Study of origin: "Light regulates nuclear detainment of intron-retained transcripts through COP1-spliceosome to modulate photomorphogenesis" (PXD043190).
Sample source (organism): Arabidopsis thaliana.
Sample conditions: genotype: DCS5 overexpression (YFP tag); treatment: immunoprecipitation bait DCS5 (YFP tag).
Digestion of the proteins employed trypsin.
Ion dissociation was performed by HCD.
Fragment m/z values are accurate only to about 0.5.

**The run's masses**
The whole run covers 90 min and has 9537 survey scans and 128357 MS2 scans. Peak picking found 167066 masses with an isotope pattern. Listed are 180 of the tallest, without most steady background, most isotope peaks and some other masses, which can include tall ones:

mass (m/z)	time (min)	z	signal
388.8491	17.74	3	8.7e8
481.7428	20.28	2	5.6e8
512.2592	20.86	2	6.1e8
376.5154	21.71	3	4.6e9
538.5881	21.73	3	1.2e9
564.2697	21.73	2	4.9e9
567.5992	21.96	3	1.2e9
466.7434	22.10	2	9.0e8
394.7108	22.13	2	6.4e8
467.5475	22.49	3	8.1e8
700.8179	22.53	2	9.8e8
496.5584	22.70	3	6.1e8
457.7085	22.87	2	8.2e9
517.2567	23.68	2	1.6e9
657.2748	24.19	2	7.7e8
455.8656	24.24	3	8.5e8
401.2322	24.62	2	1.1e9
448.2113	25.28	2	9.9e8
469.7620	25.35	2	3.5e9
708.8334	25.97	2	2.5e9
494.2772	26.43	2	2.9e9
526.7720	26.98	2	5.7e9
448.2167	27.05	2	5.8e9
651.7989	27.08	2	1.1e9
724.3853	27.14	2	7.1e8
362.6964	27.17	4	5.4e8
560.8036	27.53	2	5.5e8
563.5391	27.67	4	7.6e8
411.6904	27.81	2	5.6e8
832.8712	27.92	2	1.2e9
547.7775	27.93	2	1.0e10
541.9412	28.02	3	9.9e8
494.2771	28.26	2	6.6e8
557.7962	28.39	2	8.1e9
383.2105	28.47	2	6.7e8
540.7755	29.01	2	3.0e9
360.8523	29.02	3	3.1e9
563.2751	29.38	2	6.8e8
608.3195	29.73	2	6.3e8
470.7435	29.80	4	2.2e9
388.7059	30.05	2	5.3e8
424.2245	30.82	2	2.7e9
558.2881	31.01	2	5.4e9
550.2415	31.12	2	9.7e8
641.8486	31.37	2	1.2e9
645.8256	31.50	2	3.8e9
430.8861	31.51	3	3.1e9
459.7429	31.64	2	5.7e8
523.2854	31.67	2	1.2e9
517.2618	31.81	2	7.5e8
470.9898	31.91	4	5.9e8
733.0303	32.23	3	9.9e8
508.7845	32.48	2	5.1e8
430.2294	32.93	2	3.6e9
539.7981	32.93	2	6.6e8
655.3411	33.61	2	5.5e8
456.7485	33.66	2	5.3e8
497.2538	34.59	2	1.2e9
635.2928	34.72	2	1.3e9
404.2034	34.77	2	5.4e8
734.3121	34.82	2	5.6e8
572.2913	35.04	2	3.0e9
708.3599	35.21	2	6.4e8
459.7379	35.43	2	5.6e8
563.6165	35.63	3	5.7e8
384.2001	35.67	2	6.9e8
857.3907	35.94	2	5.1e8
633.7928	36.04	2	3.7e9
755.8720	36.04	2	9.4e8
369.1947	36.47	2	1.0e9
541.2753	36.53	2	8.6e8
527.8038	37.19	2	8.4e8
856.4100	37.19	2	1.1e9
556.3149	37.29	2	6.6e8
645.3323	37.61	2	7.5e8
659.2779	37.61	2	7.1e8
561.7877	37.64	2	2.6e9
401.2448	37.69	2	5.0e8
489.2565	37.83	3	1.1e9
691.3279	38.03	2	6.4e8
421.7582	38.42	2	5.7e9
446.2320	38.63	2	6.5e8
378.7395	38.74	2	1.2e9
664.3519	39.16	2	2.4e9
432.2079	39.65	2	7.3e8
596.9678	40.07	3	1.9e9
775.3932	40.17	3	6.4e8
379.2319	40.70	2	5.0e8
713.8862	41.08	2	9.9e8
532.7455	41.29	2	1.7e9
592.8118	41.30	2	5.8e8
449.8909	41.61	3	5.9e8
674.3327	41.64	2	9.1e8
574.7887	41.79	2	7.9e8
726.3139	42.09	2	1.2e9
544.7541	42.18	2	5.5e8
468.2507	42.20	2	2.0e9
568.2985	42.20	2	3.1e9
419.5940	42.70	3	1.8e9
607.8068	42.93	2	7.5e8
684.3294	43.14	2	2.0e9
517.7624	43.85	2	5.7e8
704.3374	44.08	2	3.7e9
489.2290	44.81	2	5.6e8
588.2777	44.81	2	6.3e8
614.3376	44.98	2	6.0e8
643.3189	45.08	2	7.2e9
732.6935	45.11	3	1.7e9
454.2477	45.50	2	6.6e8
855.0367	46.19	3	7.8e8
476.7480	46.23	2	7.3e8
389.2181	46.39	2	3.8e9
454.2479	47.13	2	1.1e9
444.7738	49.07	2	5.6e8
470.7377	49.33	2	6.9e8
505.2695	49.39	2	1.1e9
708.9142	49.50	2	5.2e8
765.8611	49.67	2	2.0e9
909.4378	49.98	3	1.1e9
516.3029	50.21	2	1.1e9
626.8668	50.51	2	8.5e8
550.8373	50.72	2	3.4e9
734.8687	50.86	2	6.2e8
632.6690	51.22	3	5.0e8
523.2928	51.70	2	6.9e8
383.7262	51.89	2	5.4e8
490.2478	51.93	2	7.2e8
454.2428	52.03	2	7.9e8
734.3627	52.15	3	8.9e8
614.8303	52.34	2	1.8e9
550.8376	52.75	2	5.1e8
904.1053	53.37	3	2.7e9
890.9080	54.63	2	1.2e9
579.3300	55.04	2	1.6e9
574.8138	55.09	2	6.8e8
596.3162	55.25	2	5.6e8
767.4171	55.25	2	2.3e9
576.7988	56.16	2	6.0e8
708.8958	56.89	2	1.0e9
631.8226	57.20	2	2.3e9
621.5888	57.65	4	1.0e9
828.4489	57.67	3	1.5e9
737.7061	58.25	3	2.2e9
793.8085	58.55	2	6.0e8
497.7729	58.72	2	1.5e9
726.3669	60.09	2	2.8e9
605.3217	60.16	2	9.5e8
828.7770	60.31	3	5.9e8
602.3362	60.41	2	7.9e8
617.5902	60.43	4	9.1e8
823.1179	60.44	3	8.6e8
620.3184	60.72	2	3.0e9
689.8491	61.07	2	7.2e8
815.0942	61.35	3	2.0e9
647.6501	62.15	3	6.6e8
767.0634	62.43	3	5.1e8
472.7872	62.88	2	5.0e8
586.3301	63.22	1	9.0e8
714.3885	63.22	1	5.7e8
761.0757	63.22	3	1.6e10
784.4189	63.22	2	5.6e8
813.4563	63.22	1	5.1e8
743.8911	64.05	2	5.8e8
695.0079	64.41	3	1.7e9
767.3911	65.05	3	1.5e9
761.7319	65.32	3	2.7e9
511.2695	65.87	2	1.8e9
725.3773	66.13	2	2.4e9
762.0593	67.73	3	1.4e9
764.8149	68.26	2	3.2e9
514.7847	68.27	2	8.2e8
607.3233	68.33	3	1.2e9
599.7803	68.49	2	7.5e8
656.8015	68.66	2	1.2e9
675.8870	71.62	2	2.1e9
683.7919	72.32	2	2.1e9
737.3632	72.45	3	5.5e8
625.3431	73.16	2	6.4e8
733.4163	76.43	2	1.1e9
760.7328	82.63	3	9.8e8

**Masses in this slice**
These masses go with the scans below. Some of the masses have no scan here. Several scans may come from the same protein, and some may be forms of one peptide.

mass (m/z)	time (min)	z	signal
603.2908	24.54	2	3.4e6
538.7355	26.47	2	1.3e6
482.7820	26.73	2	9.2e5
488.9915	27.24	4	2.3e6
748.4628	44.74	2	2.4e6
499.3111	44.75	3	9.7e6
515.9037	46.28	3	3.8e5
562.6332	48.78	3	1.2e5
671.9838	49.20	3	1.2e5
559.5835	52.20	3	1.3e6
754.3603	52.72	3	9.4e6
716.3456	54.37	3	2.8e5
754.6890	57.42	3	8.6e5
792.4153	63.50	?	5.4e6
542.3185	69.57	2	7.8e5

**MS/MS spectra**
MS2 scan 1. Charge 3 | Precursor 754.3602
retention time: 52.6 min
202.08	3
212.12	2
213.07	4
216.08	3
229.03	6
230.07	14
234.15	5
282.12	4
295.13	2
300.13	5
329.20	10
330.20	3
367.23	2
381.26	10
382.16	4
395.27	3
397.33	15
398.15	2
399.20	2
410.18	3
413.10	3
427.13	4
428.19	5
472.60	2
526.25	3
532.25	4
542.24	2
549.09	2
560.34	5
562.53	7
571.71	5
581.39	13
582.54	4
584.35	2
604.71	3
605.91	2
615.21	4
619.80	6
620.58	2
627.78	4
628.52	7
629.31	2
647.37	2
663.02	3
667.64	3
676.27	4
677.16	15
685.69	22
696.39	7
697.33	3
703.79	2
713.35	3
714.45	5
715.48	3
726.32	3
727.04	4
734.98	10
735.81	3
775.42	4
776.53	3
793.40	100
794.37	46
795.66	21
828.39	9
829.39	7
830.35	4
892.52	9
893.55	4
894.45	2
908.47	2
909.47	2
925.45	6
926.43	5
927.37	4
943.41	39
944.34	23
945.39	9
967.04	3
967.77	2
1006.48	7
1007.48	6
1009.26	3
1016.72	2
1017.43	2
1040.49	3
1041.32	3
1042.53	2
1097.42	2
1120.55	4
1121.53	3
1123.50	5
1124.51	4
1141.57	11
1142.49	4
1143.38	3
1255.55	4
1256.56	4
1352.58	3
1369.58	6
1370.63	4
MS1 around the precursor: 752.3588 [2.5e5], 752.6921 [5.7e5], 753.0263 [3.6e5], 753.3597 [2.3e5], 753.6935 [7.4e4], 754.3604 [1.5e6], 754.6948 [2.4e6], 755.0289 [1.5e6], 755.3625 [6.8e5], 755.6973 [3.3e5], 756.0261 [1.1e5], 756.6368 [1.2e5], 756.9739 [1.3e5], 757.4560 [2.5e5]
Interpretation: NDVVREDDPTNNVPDSIFSK [very high, 99%]
From: Phenylalanine--tRNA ligase, chloroplastic/mitochondrial (At3g58140, Q94K73)
Annotation:
234.15,y2 +SK
381.26,y3 +F
581.39,y5 +SI
793.40,y7 +PD
397.33,y7(2+)
892.52,y8 +V
1006.48,y9 +N
1120.55,y10 +N
967.04,y17(2+)
230.07,b2 +ND
329.20,b3 +V
428.19,b4 +V
584.35,b5 +R
713.35,b6 +E
828.39,b7 +D
943.41,b8 +D
1040.49,b9 +P
1141.57,b10 +T
1255.55,b11 +N
1369.58,b12 +N
685.69,b12(2+)
734.98,b13(2+) +V
212.12,b2-H2O
213.07,b2-NH3
410.18,b4-H2O
925.45,b8-H2O
1123.50,b10-H2O
202.08,a2
582.54,y5 13C
794.37,y7 13C
893.55,y8 13C
944.34,b8 13C
1121.53,y10 13C
1142.49,b10 13C
1256.56,b11 13C
1370.63,b12 13C

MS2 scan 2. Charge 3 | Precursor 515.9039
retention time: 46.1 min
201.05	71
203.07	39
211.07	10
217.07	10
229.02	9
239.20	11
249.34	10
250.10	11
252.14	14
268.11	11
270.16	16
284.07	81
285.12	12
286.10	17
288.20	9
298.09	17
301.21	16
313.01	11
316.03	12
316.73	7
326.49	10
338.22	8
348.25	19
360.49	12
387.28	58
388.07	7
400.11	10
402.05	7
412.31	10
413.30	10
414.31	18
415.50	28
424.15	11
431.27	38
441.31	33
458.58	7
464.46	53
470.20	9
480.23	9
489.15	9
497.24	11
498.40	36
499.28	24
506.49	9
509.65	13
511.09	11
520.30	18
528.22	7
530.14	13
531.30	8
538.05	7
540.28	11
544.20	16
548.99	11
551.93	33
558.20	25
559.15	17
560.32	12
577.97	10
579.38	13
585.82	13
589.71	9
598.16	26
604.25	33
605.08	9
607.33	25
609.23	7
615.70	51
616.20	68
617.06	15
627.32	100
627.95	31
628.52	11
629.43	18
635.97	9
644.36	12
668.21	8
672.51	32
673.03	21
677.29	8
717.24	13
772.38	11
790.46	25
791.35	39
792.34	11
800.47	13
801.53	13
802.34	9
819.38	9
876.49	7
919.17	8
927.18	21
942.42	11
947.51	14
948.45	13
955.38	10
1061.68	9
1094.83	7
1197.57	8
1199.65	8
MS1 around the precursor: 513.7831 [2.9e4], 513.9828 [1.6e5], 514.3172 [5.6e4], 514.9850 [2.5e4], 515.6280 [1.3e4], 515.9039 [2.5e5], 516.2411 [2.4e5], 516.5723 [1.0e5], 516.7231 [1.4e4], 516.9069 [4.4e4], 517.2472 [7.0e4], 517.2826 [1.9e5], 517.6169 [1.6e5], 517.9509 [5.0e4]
Interpretation: DSIDSTHYPVFHQ [very high, 99%]
From: Phenylalanine--tRNA ligase, chloroplastic/mitochondrial (At3g58140, Q94K73)
Annotation:
284.07,y2 +HQ
530.14,y4 +VF
627.32,y5 +P
790.46,y6 +Y
464.46,y7(2+) +H
616.20,y10(2+) +DST
672.51,y11(2+) +I
203.07,b2 +DS
316.03,b3 +I
919.17,b8
609.23,y5-H2O
298.09,b3-H2O
288.20,a3
431.27,y3 or b4
558.20,y9(2+) or b10(2+)

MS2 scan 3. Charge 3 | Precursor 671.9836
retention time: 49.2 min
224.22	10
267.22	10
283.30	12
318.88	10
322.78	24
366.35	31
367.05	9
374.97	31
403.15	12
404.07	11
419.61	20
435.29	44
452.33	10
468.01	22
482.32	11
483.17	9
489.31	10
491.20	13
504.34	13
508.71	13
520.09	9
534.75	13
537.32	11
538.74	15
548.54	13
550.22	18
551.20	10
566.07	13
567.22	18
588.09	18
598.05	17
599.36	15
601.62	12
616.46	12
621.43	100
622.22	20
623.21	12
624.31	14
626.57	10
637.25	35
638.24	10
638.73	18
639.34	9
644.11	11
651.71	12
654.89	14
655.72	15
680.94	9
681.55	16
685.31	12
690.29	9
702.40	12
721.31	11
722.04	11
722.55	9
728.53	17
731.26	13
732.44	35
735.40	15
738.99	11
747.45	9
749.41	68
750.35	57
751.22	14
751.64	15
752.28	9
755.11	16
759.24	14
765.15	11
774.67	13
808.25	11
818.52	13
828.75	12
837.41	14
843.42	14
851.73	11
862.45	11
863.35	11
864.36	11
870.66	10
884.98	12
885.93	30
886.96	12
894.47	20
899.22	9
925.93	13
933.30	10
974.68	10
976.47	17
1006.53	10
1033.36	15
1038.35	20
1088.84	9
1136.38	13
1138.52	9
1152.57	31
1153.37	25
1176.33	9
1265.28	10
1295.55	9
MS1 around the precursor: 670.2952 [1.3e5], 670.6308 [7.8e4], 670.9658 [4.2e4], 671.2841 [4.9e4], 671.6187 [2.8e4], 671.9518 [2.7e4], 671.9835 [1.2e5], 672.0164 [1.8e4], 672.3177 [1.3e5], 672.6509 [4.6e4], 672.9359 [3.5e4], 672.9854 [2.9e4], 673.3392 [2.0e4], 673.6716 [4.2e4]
Interpretation: KFM[+15.9949]DVISGSGNIQADMER [very high, 99%]
From: Glycolipid transfer protein 1 (GLTP1, O22797)
Annotation:
435.29,y3 +MER
550.22,y4 +D
621.43,y5 +A
749.41,y6 +Q
862.45,y7 +I
976.47,y8 +N
1033.36,y9 +G
738.99,y14(2+)
637.25,b5
837.41,b7 +IS
894.47,b8 +G
491.20,b9(2+) +S
1152.57,b11 +GN
638.24,b5 13C

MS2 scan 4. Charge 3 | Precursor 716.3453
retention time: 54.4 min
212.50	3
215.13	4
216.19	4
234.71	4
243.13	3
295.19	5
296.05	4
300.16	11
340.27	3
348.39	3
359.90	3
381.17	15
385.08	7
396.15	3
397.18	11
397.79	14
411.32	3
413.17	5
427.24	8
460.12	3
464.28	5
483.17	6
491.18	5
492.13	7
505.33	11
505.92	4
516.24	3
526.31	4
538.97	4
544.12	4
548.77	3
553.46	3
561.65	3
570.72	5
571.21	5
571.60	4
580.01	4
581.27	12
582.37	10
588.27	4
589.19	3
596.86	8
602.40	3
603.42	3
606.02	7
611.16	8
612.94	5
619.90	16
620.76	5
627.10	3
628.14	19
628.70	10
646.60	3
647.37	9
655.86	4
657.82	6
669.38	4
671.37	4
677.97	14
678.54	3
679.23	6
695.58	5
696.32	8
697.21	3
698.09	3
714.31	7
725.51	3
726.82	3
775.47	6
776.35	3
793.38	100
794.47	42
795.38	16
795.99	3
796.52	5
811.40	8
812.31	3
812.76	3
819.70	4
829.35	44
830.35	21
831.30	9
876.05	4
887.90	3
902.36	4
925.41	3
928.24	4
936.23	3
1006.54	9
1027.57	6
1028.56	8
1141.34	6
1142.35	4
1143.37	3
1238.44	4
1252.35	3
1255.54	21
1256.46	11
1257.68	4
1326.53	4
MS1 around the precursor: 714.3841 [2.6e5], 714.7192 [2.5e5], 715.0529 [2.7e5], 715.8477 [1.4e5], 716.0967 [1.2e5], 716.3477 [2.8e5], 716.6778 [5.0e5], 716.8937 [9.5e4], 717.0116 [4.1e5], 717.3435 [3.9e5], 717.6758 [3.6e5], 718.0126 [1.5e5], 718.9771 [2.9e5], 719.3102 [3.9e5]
Relative to scan 1, the neutral mass is about 114.04 Da lighter. Recurring here: scan 1's y3, y5, y7, y7(2+) and y9. Moved by the same mass: that scan's b3 to 215.13 (b2 here), b7 to 714.31 (b6 here), b8 to 829.35 (b7 here), b10 to 1027.57 (b9 here), b12 to 1255.54 (b11 here).
Interpretation: DVVREDDPTNNVPDSIFSK [very high, 99%]
From: Phenylalanine--tRNA ligase, chloroplastic/mitochondrial (At3g58140, Q94K73)
Annotation:
381.17,y3 +FSK
581.27,y5 +SI
696.32,y6 +D
793.38,y7 +P
397.18,y7(2+)
1006.54,y9 +NV
215.13,b2 +DV
300.16,b5(2+) +VRE
714.31,b6 +D
829.35,b7 +D
1027.57,b9 +PT
1255.54,b11 +NN
628.14,b11(2+)
677.97,b12(2+) +V
811.40,b7-H2O
505.33,b9-H2O(2+)
697.21,y6 13C
794.47,y7 13C
830.35,b7 13C
1256.46,b11 13C

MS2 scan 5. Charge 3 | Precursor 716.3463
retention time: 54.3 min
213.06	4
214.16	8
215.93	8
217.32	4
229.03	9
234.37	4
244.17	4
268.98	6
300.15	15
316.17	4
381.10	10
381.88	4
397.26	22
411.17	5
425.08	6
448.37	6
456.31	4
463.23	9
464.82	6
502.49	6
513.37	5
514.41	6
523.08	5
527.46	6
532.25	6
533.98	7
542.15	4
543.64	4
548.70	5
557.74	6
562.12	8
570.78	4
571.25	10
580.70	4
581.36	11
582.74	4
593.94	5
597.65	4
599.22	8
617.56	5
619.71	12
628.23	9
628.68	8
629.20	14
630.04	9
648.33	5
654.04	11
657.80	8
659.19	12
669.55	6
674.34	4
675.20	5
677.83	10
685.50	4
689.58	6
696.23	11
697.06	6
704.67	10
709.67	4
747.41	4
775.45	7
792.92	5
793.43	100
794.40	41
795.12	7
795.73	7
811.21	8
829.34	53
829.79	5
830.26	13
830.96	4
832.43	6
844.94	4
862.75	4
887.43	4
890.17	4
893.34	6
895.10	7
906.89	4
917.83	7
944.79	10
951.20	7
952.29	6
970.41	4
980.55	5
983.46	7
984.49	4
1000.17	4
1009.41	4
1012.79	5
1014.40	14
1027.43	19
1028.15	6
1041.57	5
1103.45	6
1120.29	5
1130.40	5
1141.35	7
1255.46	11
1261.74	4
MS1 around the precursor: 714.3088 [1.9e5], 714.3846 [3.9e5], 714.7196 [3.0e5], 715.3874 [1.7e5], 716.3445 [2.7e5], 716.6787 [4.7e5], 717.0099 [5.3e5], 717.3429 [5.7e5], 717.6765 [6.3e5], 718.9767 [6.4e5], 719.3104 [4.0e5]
Same precursor as scan 4 and at about the same time. Shared peaks include scan 4's b11, b11(2+), b12(2+), y3, y5, y6, y7 and y7(2+).
Interpretation: DVVREDDPTNNVPDSIFSK [very high, 99%]
From: Phenylalanine--tRNA ligase, chloroplastic/mitochondrial (At3g58140, Q94K73)
Annotation:
381.10,y3 +FSK
581.36,y5 +SI
696.23,y6 +D
793.43,y7 +P
397.26,y7(2+)
599.22,b5
300.15,b5(2+)
829.34,b7 +DD
1027.43,b9 +PT
1141.35,b10 +N
1255.46,b11 +N
628.23,b11(2+)
677.83,b12(2+) +V
562.12,b10-H2O(2+)
571.25,b10(2+) or a5
619.71,b11-NH3(2+) or b11-H2O(2+)
697.06,y6 13C
794.40,y7 13C

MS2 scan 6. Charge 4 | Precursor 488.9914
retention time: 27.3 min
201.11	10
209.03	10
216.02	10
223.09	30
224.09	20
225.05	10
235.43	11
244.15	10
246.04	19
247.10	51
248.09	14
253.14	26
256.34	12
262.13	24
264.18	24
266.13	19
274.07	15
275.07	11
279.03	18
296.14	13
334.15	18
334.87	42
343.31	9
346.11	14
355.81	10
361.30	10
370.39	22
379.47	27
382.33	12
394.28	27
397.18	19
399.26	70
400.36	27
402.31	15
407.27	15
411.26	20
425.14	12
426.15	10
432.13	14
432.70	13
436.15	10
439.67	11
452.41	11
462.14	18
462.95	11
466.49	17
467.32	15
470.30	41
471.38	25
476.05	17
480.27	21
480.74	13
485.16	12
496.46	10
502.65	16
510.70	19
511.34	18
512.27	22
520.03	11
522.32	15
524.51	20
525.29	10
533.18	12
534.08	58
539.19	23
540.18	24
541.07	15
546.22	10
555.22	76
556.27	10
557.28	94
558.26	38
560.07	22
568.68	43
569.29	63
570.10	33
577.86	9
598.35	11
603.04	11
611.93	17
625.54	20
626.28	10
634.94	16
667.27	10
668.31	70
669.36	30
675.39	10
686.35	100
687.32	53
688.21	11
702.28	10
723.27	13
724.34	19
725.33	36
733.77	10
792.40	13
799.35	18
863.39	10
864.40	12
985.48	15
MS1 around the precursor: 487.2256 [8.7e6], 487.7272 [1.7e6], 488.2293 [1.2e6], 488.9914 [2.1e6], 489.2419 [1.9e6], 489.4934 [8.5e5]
Interpretation: QYAGHKPSVDAIESAHDK [very high, 99%]
From: Protein CHAPERONE-LIKE PROTEIN OF POR1, chloroplastic (C24_LOCUS15357, A0A5S9XJR6)
Annotation:
262.13,y2 +DK
399.26,y3 +H
470.30,y4 +A
686.35,y6 +ES
799.35,y7 +I
985.48,y9 +DA
343.31,b6(2+)
244.15,y2-H2O
264.18,a2
557.28,y5 or b5
668.31,b6-NH3 or y6-H2O
687.32,y6 13C

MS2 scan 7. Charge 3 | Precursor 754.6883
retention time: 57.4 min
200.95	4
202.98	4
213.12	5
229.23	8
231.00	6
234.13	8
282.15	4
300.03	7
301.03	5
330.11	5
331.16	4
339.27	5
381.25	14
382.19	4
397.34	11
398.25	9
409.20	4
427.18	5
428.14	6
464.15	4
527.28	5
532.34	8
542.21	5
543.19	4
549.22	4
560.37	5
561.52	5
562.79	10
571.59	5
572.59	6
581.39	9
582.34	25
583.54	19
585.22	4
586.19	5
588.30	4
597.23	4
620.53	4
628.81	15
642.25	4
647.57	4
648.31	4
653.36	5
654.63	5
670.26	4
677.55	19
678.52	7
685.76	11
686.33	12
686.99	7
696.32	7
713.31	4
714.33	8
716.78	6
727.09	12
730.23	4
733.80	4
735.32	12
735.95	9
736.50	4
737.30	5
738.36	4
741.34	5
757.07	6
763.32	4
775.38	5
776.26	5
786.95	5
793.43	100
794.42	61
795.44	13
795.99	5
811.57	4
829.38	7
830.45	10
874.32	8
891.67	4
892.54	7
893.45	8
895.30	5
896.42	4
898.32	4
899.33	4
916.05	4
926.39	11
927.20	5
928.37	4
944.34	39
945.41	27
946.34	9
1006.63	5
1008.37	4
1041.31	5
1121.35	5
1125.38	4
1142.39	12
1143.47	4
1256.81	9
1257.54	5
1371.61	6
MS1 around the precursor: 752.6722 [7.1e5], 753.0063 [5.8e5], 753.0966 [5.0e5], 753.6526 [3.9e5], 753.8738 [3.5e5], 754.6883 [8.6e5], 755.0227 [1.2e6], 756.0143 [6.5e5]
Against scan 1, this peptide measures about 0.98 Da heavier. The peaks in common include scan 1's b13(2+), y2, y3, y5, y7, y7(2+), y8 and y9.
Interpretation: N[+0.9840]DVVREDDPTNNVPDSIFSK [very high, 98%]
From: Phenylalanine--tRNA ligase, chloroplastic/mitochondrial (At3g58140, Q94K73)
Annotation:
234.13,y2 +SK
381.25,y3 +F
581.39,y5 +SI
793.43,y7 +PD
397.34,y7(2+)
892.54,y8 +V
1006.63,y9 +N
231.00,b2 +N[+0.9840]D
330.11,b3 +V
585.22,b5 +VR
714.33,b6 +E
829.38,b7 +D
944.34,b8 +D
1142.39,b10 +PT
628.81,b11(2+) +N
685.76,b12(2+) +N
735.32,b13(2+) +V
830.45,y15-H2O(2+)
213.12,b2-H2O
926.39,b8-H2O
562.79,b10-H2O(2+)
382.19,y3 13C
794.42,y7 13C
927.20,b8-H2O 13C
945.41,b8 13C
1143.47,b10 13C

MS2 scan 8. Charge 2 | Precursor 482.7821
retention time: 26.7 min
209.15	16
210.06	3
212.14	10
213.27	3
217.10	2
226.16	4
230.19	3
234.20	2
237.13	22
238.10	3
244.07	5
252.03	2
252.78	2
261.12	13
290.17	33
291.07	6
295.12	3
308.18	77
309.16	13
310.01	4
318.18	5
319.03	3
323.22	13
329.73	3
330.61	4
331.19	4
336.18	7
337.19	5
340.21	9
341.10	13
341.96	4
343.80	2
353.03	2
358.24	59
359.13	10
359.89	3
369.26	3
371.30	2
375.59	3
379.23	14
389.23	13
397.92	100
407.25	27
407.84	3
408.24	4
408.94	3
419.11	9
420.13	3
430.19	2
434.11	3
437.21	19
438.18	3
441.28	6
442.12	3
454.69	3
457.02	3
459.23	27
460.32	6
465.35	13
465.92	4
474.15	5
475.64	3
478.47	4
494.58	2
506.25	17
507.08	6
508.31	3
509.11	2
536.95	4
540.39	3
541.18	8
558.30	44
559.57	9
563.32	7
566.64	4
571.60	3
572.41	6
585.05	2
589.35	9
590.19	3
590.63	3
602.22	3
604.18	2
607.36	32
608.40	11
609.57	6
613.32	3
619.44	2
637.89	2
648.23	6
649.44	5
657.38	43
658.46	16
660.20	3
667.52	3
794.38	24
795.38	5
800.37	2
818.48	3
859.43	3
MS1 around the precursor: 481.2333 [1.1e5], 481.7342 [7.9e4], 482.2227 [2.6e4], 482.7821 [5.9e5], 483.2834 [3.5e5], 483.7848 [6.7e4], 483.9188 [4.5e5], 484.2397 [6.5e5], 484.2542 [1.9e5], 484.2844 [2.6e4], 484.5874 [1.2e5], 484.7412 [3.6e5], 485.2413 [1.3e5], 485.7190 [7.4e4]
Interpretation: GIHVVTPNK [very high, 99%]
From: Bifunctional aspartokinase/homoserine dehydrogenase 1, chloroplastic (AKHSDH1, Q9SA18)
Annotation:
261.12,y2 +NK
358.24,y3 +P
459.23,y4 +T
558.30,y5 +V
657.38,y6 +V
794.38,y7 +H
397.92,y7(2+)
308.18,b3 +GIH
407.25,b4 +V
506.25,b5 +V
607.36,b6 +T
818.48,b8 +PN
244.07,y2-NH3
340.21,y3-H2O
341.10,y3-NH3
441.28,y4-H2O
290.17,b3-H2O
389.23,b4-H2O
589.35,b6-H2O
379.23,a4
359.13,y3 13C
460.32,y4 13C
507.08,b5 13C
590.19,b6-H2O 13C
608.40,b6 13C
658.46,y6 13C
795.38,y7 13C

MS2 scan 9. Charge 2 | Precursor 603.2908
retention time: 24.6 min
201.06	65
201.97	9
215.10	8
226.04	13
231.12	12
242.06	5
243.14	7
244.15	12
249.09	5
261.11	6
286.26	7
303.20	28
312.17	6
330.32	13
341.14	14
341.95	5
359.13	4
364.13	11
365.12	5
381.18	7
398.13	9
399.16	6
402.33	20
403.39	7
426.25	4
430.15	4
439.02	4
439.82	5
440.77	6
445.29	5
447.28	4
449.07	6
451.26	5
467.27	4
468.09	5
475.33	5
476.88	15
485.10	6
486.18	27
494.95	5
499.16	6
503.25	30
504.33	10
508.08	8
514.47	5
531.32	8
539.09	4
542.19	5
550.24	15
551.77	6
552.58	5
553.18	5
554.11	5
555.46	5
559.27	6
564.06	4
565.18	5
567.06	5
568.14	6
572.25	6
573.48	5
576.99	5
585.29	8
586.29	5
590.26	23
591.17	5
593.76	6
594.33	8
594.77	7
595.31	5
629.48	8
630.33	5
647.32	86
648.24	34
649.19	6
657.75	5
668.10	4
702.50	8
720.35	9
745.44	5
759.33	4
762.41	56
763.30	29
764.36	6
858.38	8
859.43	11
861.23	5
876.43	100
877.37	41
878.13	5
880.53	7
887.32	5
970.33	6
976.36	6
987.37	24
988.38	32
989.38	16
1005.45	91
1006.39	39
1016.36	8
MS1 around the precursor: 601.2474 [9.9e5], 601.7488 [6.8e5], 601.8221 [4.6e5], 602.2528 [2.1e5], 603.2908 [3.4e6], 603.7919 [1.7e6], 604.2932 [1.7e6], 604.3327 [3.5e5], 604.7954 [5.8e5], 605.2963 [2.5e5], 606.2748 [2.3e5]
Interpretation: SLENDGSTVQR [very high, 99%]
From: Asparagine--tRNA ligase, cytoplasmic 1 (SYNC1, Q9SW96)
Annotation:
303.20,y2 +QR
402.33,y3 +V
503.25,y4 +T
590.26,y5 +S
647.32,y6 +G
762.41,y7 +D
876.43,y8 +N
1005.45,y9 +E
201.06,b2 +SL
330.32,b3 +E
559.27,b5 +ND
486.18,y4-NH3
858.38,y8-H2O
859.43,y8-NH3
987.37,y9-H2O
312.17,b3-H2O
426.25,b4-H2O
542.19,b5-NH3
403.39,y3 13C
504.33,y4 13C
591.17,y5 13C
648.24,y6 13C
763.30,y7 13C
877.37,y8 13C
1006.39,y9 13C

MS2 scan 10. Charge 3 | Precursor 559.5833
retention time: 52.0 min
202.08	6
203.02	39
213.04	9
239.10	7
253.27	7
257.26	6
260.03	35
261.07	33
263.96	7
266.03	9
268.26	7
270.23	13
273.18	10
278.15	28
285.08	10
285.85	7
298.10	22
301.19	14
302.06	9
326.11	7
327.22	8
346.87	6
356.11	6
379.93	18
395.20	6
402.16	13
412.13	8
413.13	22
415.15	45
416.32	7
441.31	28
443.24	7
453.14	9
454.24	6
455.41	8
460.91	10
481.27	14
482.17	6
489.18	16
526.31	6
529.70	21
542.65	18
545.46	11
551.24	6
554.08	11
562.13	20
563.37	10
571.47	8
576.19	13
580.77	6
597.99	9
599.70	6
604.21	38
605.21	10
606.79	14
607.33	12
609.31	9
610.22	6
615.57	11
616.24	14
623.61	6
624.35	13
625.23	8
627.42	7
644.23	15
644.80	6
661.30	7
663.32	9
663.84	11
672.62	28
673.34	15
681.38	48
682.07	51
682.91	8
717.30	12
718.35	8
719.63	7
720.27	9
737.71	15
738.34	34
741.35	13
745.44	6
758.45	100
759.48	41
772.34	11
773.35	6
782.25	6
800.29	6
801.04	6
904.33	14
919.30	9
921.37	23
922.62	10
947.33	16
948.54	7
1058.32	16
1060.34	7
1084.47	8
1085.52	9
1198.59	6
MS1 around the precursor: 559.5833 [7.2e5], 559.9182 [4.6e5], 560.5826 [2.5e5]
Relative to scan 2, the neutral mass is about 131.04 Da heavier. Recurring here: scan 2's b2 and b8. Shifted by that mass, divided by the ion's charge: scan 2's y2 to 415.15 (y3 here), y4 to 661.30 (y5 here), y5 to 758.45 (y6 here), y6 to 921.37 (y7 here), y7(2+) to 529.70 (y8(2+) here).
Interpretation: DSIDSTHYPVFHQM [very high, 99%]
From: Phenylalanine--tRNA ligase, chloroplastic/mitochondrial (At3g58140, Q94K73)
Annotation:
278.15,y2 +QM
415.15,y3 +H
562.13,y4 +F
661.30,y5 +V
758.45,y6 +P
379.93,y6(2+)
921.37,y7 +Y
1058.32,y8 +H
529.70,y8(2+)
681.38,y11(2+) +DST
738.34,y12(2+) +I
203.02,b2 +DS
919.30,b8
260.03,y2-H2O
644.23,y5-NH3
741.35,y6-NH3
298.10,b3-H2O
413.13,b4-H2O
416.32,y3 13C
759.48,y6 13C

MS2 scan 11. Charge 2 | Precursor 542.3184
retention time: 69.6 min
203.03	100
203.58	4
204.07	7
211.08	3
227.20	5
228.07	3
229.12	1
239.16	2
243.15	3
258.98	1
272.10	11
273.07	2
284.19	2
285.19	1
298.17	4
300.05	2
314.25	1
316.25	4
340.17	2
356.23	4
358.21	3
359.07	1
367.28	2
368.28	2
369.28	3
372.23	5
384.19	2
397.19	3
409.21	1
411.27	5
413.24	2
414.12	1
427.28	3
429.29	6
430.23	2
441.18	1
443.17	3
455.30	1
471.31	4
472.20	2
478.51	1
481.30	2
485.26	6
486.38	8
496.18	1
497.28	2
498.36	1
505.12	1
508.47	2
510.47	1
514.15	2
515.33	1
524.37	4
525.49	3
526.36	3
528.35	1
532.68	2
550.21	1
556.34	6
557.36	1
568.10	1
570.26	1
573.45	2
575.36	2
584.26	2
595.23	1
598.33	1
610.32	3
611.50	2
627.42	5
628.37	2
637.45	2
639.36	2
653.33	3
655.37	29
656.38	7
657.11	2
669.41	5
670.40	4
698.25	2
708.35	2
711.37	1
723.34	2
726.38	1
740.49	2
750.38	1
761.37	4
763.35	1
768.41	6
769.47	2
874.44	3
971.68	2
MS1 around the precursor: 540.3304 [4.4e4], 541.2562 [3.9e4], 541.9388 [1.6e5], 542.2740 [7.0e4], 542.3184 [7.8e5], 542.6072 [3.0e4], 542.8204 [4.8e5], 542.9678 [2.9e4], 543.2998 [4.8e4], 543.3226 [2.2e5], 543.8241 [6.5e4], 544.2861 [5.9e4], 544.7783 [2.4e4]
Interpretation: ILEEVAIIPS [very high, 98%]
From: Small ribosomal subunit protein eS17z (RPS17A, P49205) (or a close relative)
Annotation:
203.03,y2 +PS
316.25,y3 +I
429.29,y4 +I
227.20,b2 +IL
356.23,b3 +E
485.26,b4 +E
584.26,b5 +V
655.37,b6 +A
768.41,b7 +I
298.17,y3-H2O
411.27,y4-H2O
556.34,a5
627.42,a6
430.23,y4 13C
656.38,b6 13C
769.47,b7 13C

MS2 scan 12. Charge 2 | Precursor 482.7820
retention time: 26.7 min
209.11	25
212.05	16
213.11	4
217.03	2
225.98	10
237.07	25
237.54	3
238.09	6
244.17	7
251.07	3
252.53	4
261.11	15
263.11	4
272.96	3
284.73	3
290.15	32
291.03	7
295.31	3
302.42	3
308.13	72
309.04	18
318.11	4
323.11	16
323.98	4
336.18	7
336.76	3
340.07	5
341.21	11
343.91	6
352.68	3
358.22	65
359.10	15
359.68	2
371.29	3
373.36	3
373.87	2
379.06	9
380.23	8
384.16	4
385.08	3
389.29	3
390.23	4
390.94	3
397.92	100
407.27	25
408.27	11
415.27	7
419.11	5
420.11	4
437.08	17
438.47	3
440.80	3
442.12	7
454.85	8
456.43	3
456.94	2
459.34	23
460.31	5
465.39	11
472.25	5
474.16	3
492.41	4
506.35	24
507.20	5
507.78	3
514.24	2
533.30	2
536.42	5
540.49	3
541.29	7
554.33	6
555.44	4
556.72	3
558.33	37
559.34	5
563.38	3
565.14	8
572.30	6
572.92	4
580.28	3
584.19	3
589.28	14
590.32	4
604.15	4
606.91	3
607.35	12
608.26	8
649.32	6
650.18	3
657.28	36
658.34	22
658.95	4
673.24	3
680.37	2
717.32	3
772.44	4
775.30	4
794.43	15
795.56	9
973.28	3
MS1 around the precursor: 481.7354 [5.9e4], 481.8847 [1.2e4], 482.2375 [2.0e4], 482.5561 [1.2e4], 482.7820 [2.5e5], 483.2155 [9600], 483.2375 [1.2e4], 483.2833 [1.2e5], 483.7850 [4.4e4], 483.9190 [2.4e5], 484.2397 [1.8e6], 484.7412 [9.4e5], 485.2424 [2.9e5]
The same precursor as scan 8 and at about the same time. The peaks in common include that scan's b6, y2, y3, y4, y5, y6, y7 and y7(2+).
Interpretation: GIHVVTPNK [very high, 99%]
From: Bifunctional aspartokinase/homoserine dehydrogenase 1, chloroplastic (AKHSDH1, Q9SA18)
Annotation:
261.11,y2 +NK
358.22,y3 +P
459.34,y4 +T
558.33,y5 +V
657.28,y6 +V
794.43,y7 +H
397.92,y7(2+)
308.13,b3 +GIH
407.27,b4 +V
506.35,b5 +V
607.35,b6 +T
244.17,y2-NH3
341.21,y3-NH3
541.29,y5-NH3
290.15,b3-H2O
589.28,b6-H2O
359.10,y3 13C
460.31,y4 13C
507.20,b5 13C
559.34,y5 13C
590.32,b6-H2O 13C
795.56,y7 13C

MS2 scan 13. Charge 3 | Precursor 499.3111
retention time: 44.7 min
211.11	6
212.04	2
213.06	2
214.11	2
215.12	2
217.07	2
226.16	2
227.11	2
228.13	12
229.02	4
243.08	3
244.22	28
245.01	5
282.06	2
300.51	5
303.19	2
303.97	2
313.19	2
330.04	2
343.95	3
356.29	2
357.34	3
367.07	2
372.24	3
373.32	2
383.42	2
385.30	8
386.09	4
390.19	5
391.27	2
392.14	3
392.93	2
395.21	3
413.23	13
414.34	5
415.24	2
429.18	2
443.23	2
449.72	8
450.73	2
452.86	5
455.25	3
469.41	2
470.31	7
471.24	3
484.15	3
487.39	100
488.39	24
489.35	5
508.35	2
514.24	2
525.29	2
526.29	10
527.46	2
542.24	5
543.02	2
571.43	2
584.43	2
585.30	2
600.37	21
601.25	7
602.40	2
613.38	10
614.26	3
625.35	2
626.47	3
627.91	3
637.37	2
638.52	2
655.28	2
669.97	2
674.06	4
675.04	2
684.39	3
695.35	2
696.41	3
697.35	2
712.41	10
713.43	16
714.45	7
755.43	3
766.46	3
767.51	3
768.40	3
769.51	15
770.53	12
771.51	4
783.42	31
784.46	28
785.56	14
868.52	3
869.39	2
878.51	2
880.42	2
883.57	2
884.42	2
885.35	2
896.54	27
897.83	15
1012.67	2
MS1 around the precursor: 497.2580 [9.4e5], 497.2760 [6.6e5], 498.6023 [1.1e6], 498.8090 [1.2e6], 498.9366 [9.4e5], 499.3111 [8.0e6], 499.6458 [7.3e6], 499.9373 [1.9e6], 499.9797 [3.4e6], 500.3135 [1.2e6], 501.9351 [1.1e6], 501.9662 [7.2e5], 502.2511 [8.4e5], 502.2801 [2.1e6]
Interpretation: KILEEVAIIPSKR [very high, 99%]
From: Small ribosomal subunit protein eS17z (RPS17A, P49205) (or a close relative)
Annotation:
303.19,y2 +KR
390.19,y3 +S
487.39,y4 +P
244.22,y4(2+)
600.37,y5 +I
713.43,y6 +I
883.57,y8 +VA
571.43,y10(2+) +EE
627.91,y11(2+) +L
613.38,b5
712.41,b6 +V
783.42,b7 +A
896.54,b8 +I
372.24,y3-H2O
413.23,y11-H2O(3+) or y11-NH3(3+)
488.39,y4 13C
601.25,y5 13C
614.26,b5 13C
714.45,y6 13C

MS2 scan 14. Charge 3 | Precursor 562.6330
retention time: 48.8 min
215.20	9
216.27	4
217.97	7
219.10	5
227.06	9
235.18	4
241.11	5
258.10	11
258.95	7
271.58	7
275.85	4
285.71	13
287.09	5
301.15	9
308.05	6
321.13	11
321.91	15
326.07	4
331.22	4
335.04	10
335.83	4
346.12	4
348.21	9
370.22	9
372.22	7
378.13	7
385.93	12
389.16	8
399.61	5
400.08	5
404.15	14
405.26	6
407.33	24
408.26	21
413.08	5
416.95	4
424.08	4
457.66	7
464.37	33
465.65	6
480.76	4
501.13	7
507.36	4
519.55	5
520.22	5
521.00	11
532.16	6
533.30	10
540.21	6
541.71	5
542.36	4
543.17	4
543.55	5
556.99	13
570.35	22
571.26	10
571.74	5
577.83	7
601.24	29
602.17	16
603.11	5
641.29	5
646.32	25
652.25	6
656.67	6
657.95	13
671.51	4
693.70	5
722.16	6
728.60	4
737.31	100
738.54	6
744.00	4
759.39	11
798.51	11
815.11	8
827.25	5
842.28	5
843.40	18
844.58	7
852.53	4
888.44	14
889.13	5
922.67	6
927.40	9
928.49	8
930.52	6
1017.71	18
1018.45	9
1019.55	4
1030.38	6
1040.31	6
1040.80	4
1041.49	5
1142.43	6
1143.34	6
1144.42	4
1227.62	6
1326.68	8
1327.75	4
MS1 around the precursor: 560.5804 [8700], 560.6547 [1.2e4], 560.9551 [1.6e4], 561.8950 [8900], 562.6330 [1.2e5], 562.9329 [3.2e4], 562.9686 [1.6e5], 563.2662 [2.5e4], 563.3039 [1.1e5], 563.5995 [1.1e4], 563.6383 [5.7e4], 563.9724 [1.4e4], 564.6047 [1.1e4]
Interpretation: RLHYVEEILEEQK [very high, 99%]
From: Small ribosomal subunit protein mS78 (rPPR3a) (At1g55890, Q9LG23)
Annotation:
404.15,y3 +EQK
533.30,y4 +E
646.32,y5 +L
759.39,y6 +I
888.44,y7 +E
1017.71,y8 +E
407.33,b3 +RLH
570.35,b4 +Y
285.71,b4(2+)
798.51,b6 +VE
927.40,b7 +E
464.37,b7(2+)
521.00,b8(2+) +I
258.10,y2-NH3
389.16,b3-H2O
556.99,prec-H2O(3+)
571.26,b4 13C

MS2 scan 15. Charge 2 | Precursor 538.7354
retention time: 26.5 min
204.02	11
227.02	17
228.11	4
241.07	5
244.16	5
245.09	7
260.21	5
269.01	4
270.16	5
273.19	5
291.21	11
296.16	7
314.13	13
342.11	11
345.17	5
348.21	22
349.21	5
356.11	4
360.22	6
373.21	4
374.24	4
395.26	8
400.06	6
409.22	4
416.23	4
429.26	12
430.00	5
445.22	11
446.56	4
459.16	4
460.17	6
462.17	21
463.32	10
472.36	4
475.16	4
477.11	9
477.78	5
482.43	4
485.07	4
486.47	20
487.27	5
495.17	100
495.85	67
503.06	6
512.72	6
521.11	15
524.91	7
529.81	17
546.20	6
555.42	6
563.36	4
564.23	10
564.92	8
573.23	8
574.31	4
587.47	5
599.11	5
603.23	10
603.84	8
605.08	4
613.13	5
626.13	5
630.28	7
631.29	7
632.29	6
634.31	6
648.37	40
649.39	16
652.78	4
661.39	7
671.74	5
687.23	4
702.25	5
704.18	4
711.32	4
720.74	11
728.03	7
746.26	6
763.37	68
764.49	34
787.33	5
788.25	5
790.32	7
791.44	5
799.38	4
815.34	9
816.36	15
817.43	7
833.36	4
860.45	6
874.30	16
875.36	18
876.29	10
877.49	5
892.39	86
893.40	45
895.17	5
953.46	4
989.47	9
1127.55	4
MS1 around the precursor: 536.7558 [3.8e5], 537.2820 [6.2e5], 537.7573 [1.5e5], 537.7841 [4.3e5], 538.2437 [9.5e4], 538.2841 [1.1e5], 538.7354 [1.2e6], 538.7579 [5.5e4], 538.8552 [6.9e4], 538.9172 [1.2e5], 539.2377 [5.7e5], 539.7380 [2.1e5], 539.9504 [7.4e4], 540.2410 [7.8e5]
Interpretation: SPEDWNGSGK [very high, 99%]
From: Phenylalanine--tRNA ligase, chloroplastic/mitochondrial (At3g58140, Q94K73)
Annotation:
204.02,y2 +GK
291.21,y3 +S
348.21,y4 +G
462.17,y5 +N
648.37,y6 +W
763.37,y7 +D
892.39,y8 +E
989.47,y9 +P
495.17,y9(2+)
314.13,b3 +SPE
429.26,b4 +D
273.19,y3-H2O
445.22,y5-NH3
630.28,y6-H2O
874.30,y8-H2O
875.36,y8-NH3
486.47,y9-H2O(2+)
296.16,b3-H2O
711.32,b6-H2O
529.81,prec-H2O(2+)
649.39,y6 13C
764.49,y7 13C
876.29,y8-NH3 13C
893.40,y8 13C

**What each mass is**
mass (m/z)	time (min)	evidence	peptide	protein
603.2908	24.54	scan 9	SLENDGSTVQR	SYNC1
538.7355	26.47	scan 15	SPEDWNGSGK	At3g58140
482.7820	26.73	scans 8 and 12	GIHVVTPNK	AKHSDH1
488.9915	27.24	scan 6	QYAGHKPSVDAIESAHDK	Protein CHAPERONE-LIKE PROTEIN OF POR1, chloroplastic (A0A5S9XJR6)
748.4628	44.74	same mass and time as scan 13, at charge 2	KILEEVAIIPSKR	RPS17A (or a close relative)
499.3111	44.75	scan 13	KILEEVAIIPSKR	RPS17A (or a close relative)
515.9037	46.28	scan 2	DSIDSTHYPVFHQ	At3g58140
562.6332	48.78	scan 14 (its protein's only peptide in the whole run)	RLHYVEEILEEQK	At1g55890 (rests on one peptide)
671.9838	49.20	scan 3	KFM[+15.9949]DVISGSGNIQADMER	GLTP1
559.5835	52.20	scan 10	DSIDSTHYPVFHQM	At3g58140
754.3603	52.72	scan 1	NDVVREDDPTNNVPDSIFSK	At3g58140
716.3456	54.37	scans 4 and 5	DVVREDDPTNNVPDSIFSK	At3g58140
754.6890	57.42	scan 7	N[+0.9840]DVVREDDPTNNVPDSIFSK	At3g58140
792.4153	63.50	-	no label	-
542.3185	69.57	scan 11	ILEEVAIIPS	RPS17A (or a close relative)

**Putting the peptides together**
- Scans 1, 2, 4, 5, 7, 10 and 15: 5 peptides of Phenylalanine--tRNA ligase, chloroplastic/mitochondrial (At3g58140, Q94K73). These scans cover residues 65-84, 187-200 and 207-216 of its 429 residues.
- Scans 11 and 13: 2 peptides of Small ribosomal subunit protein eS17z (RPS17A, P49205). These scans cover residues 33-45 of its 141 residues. Each could also come from a close relative.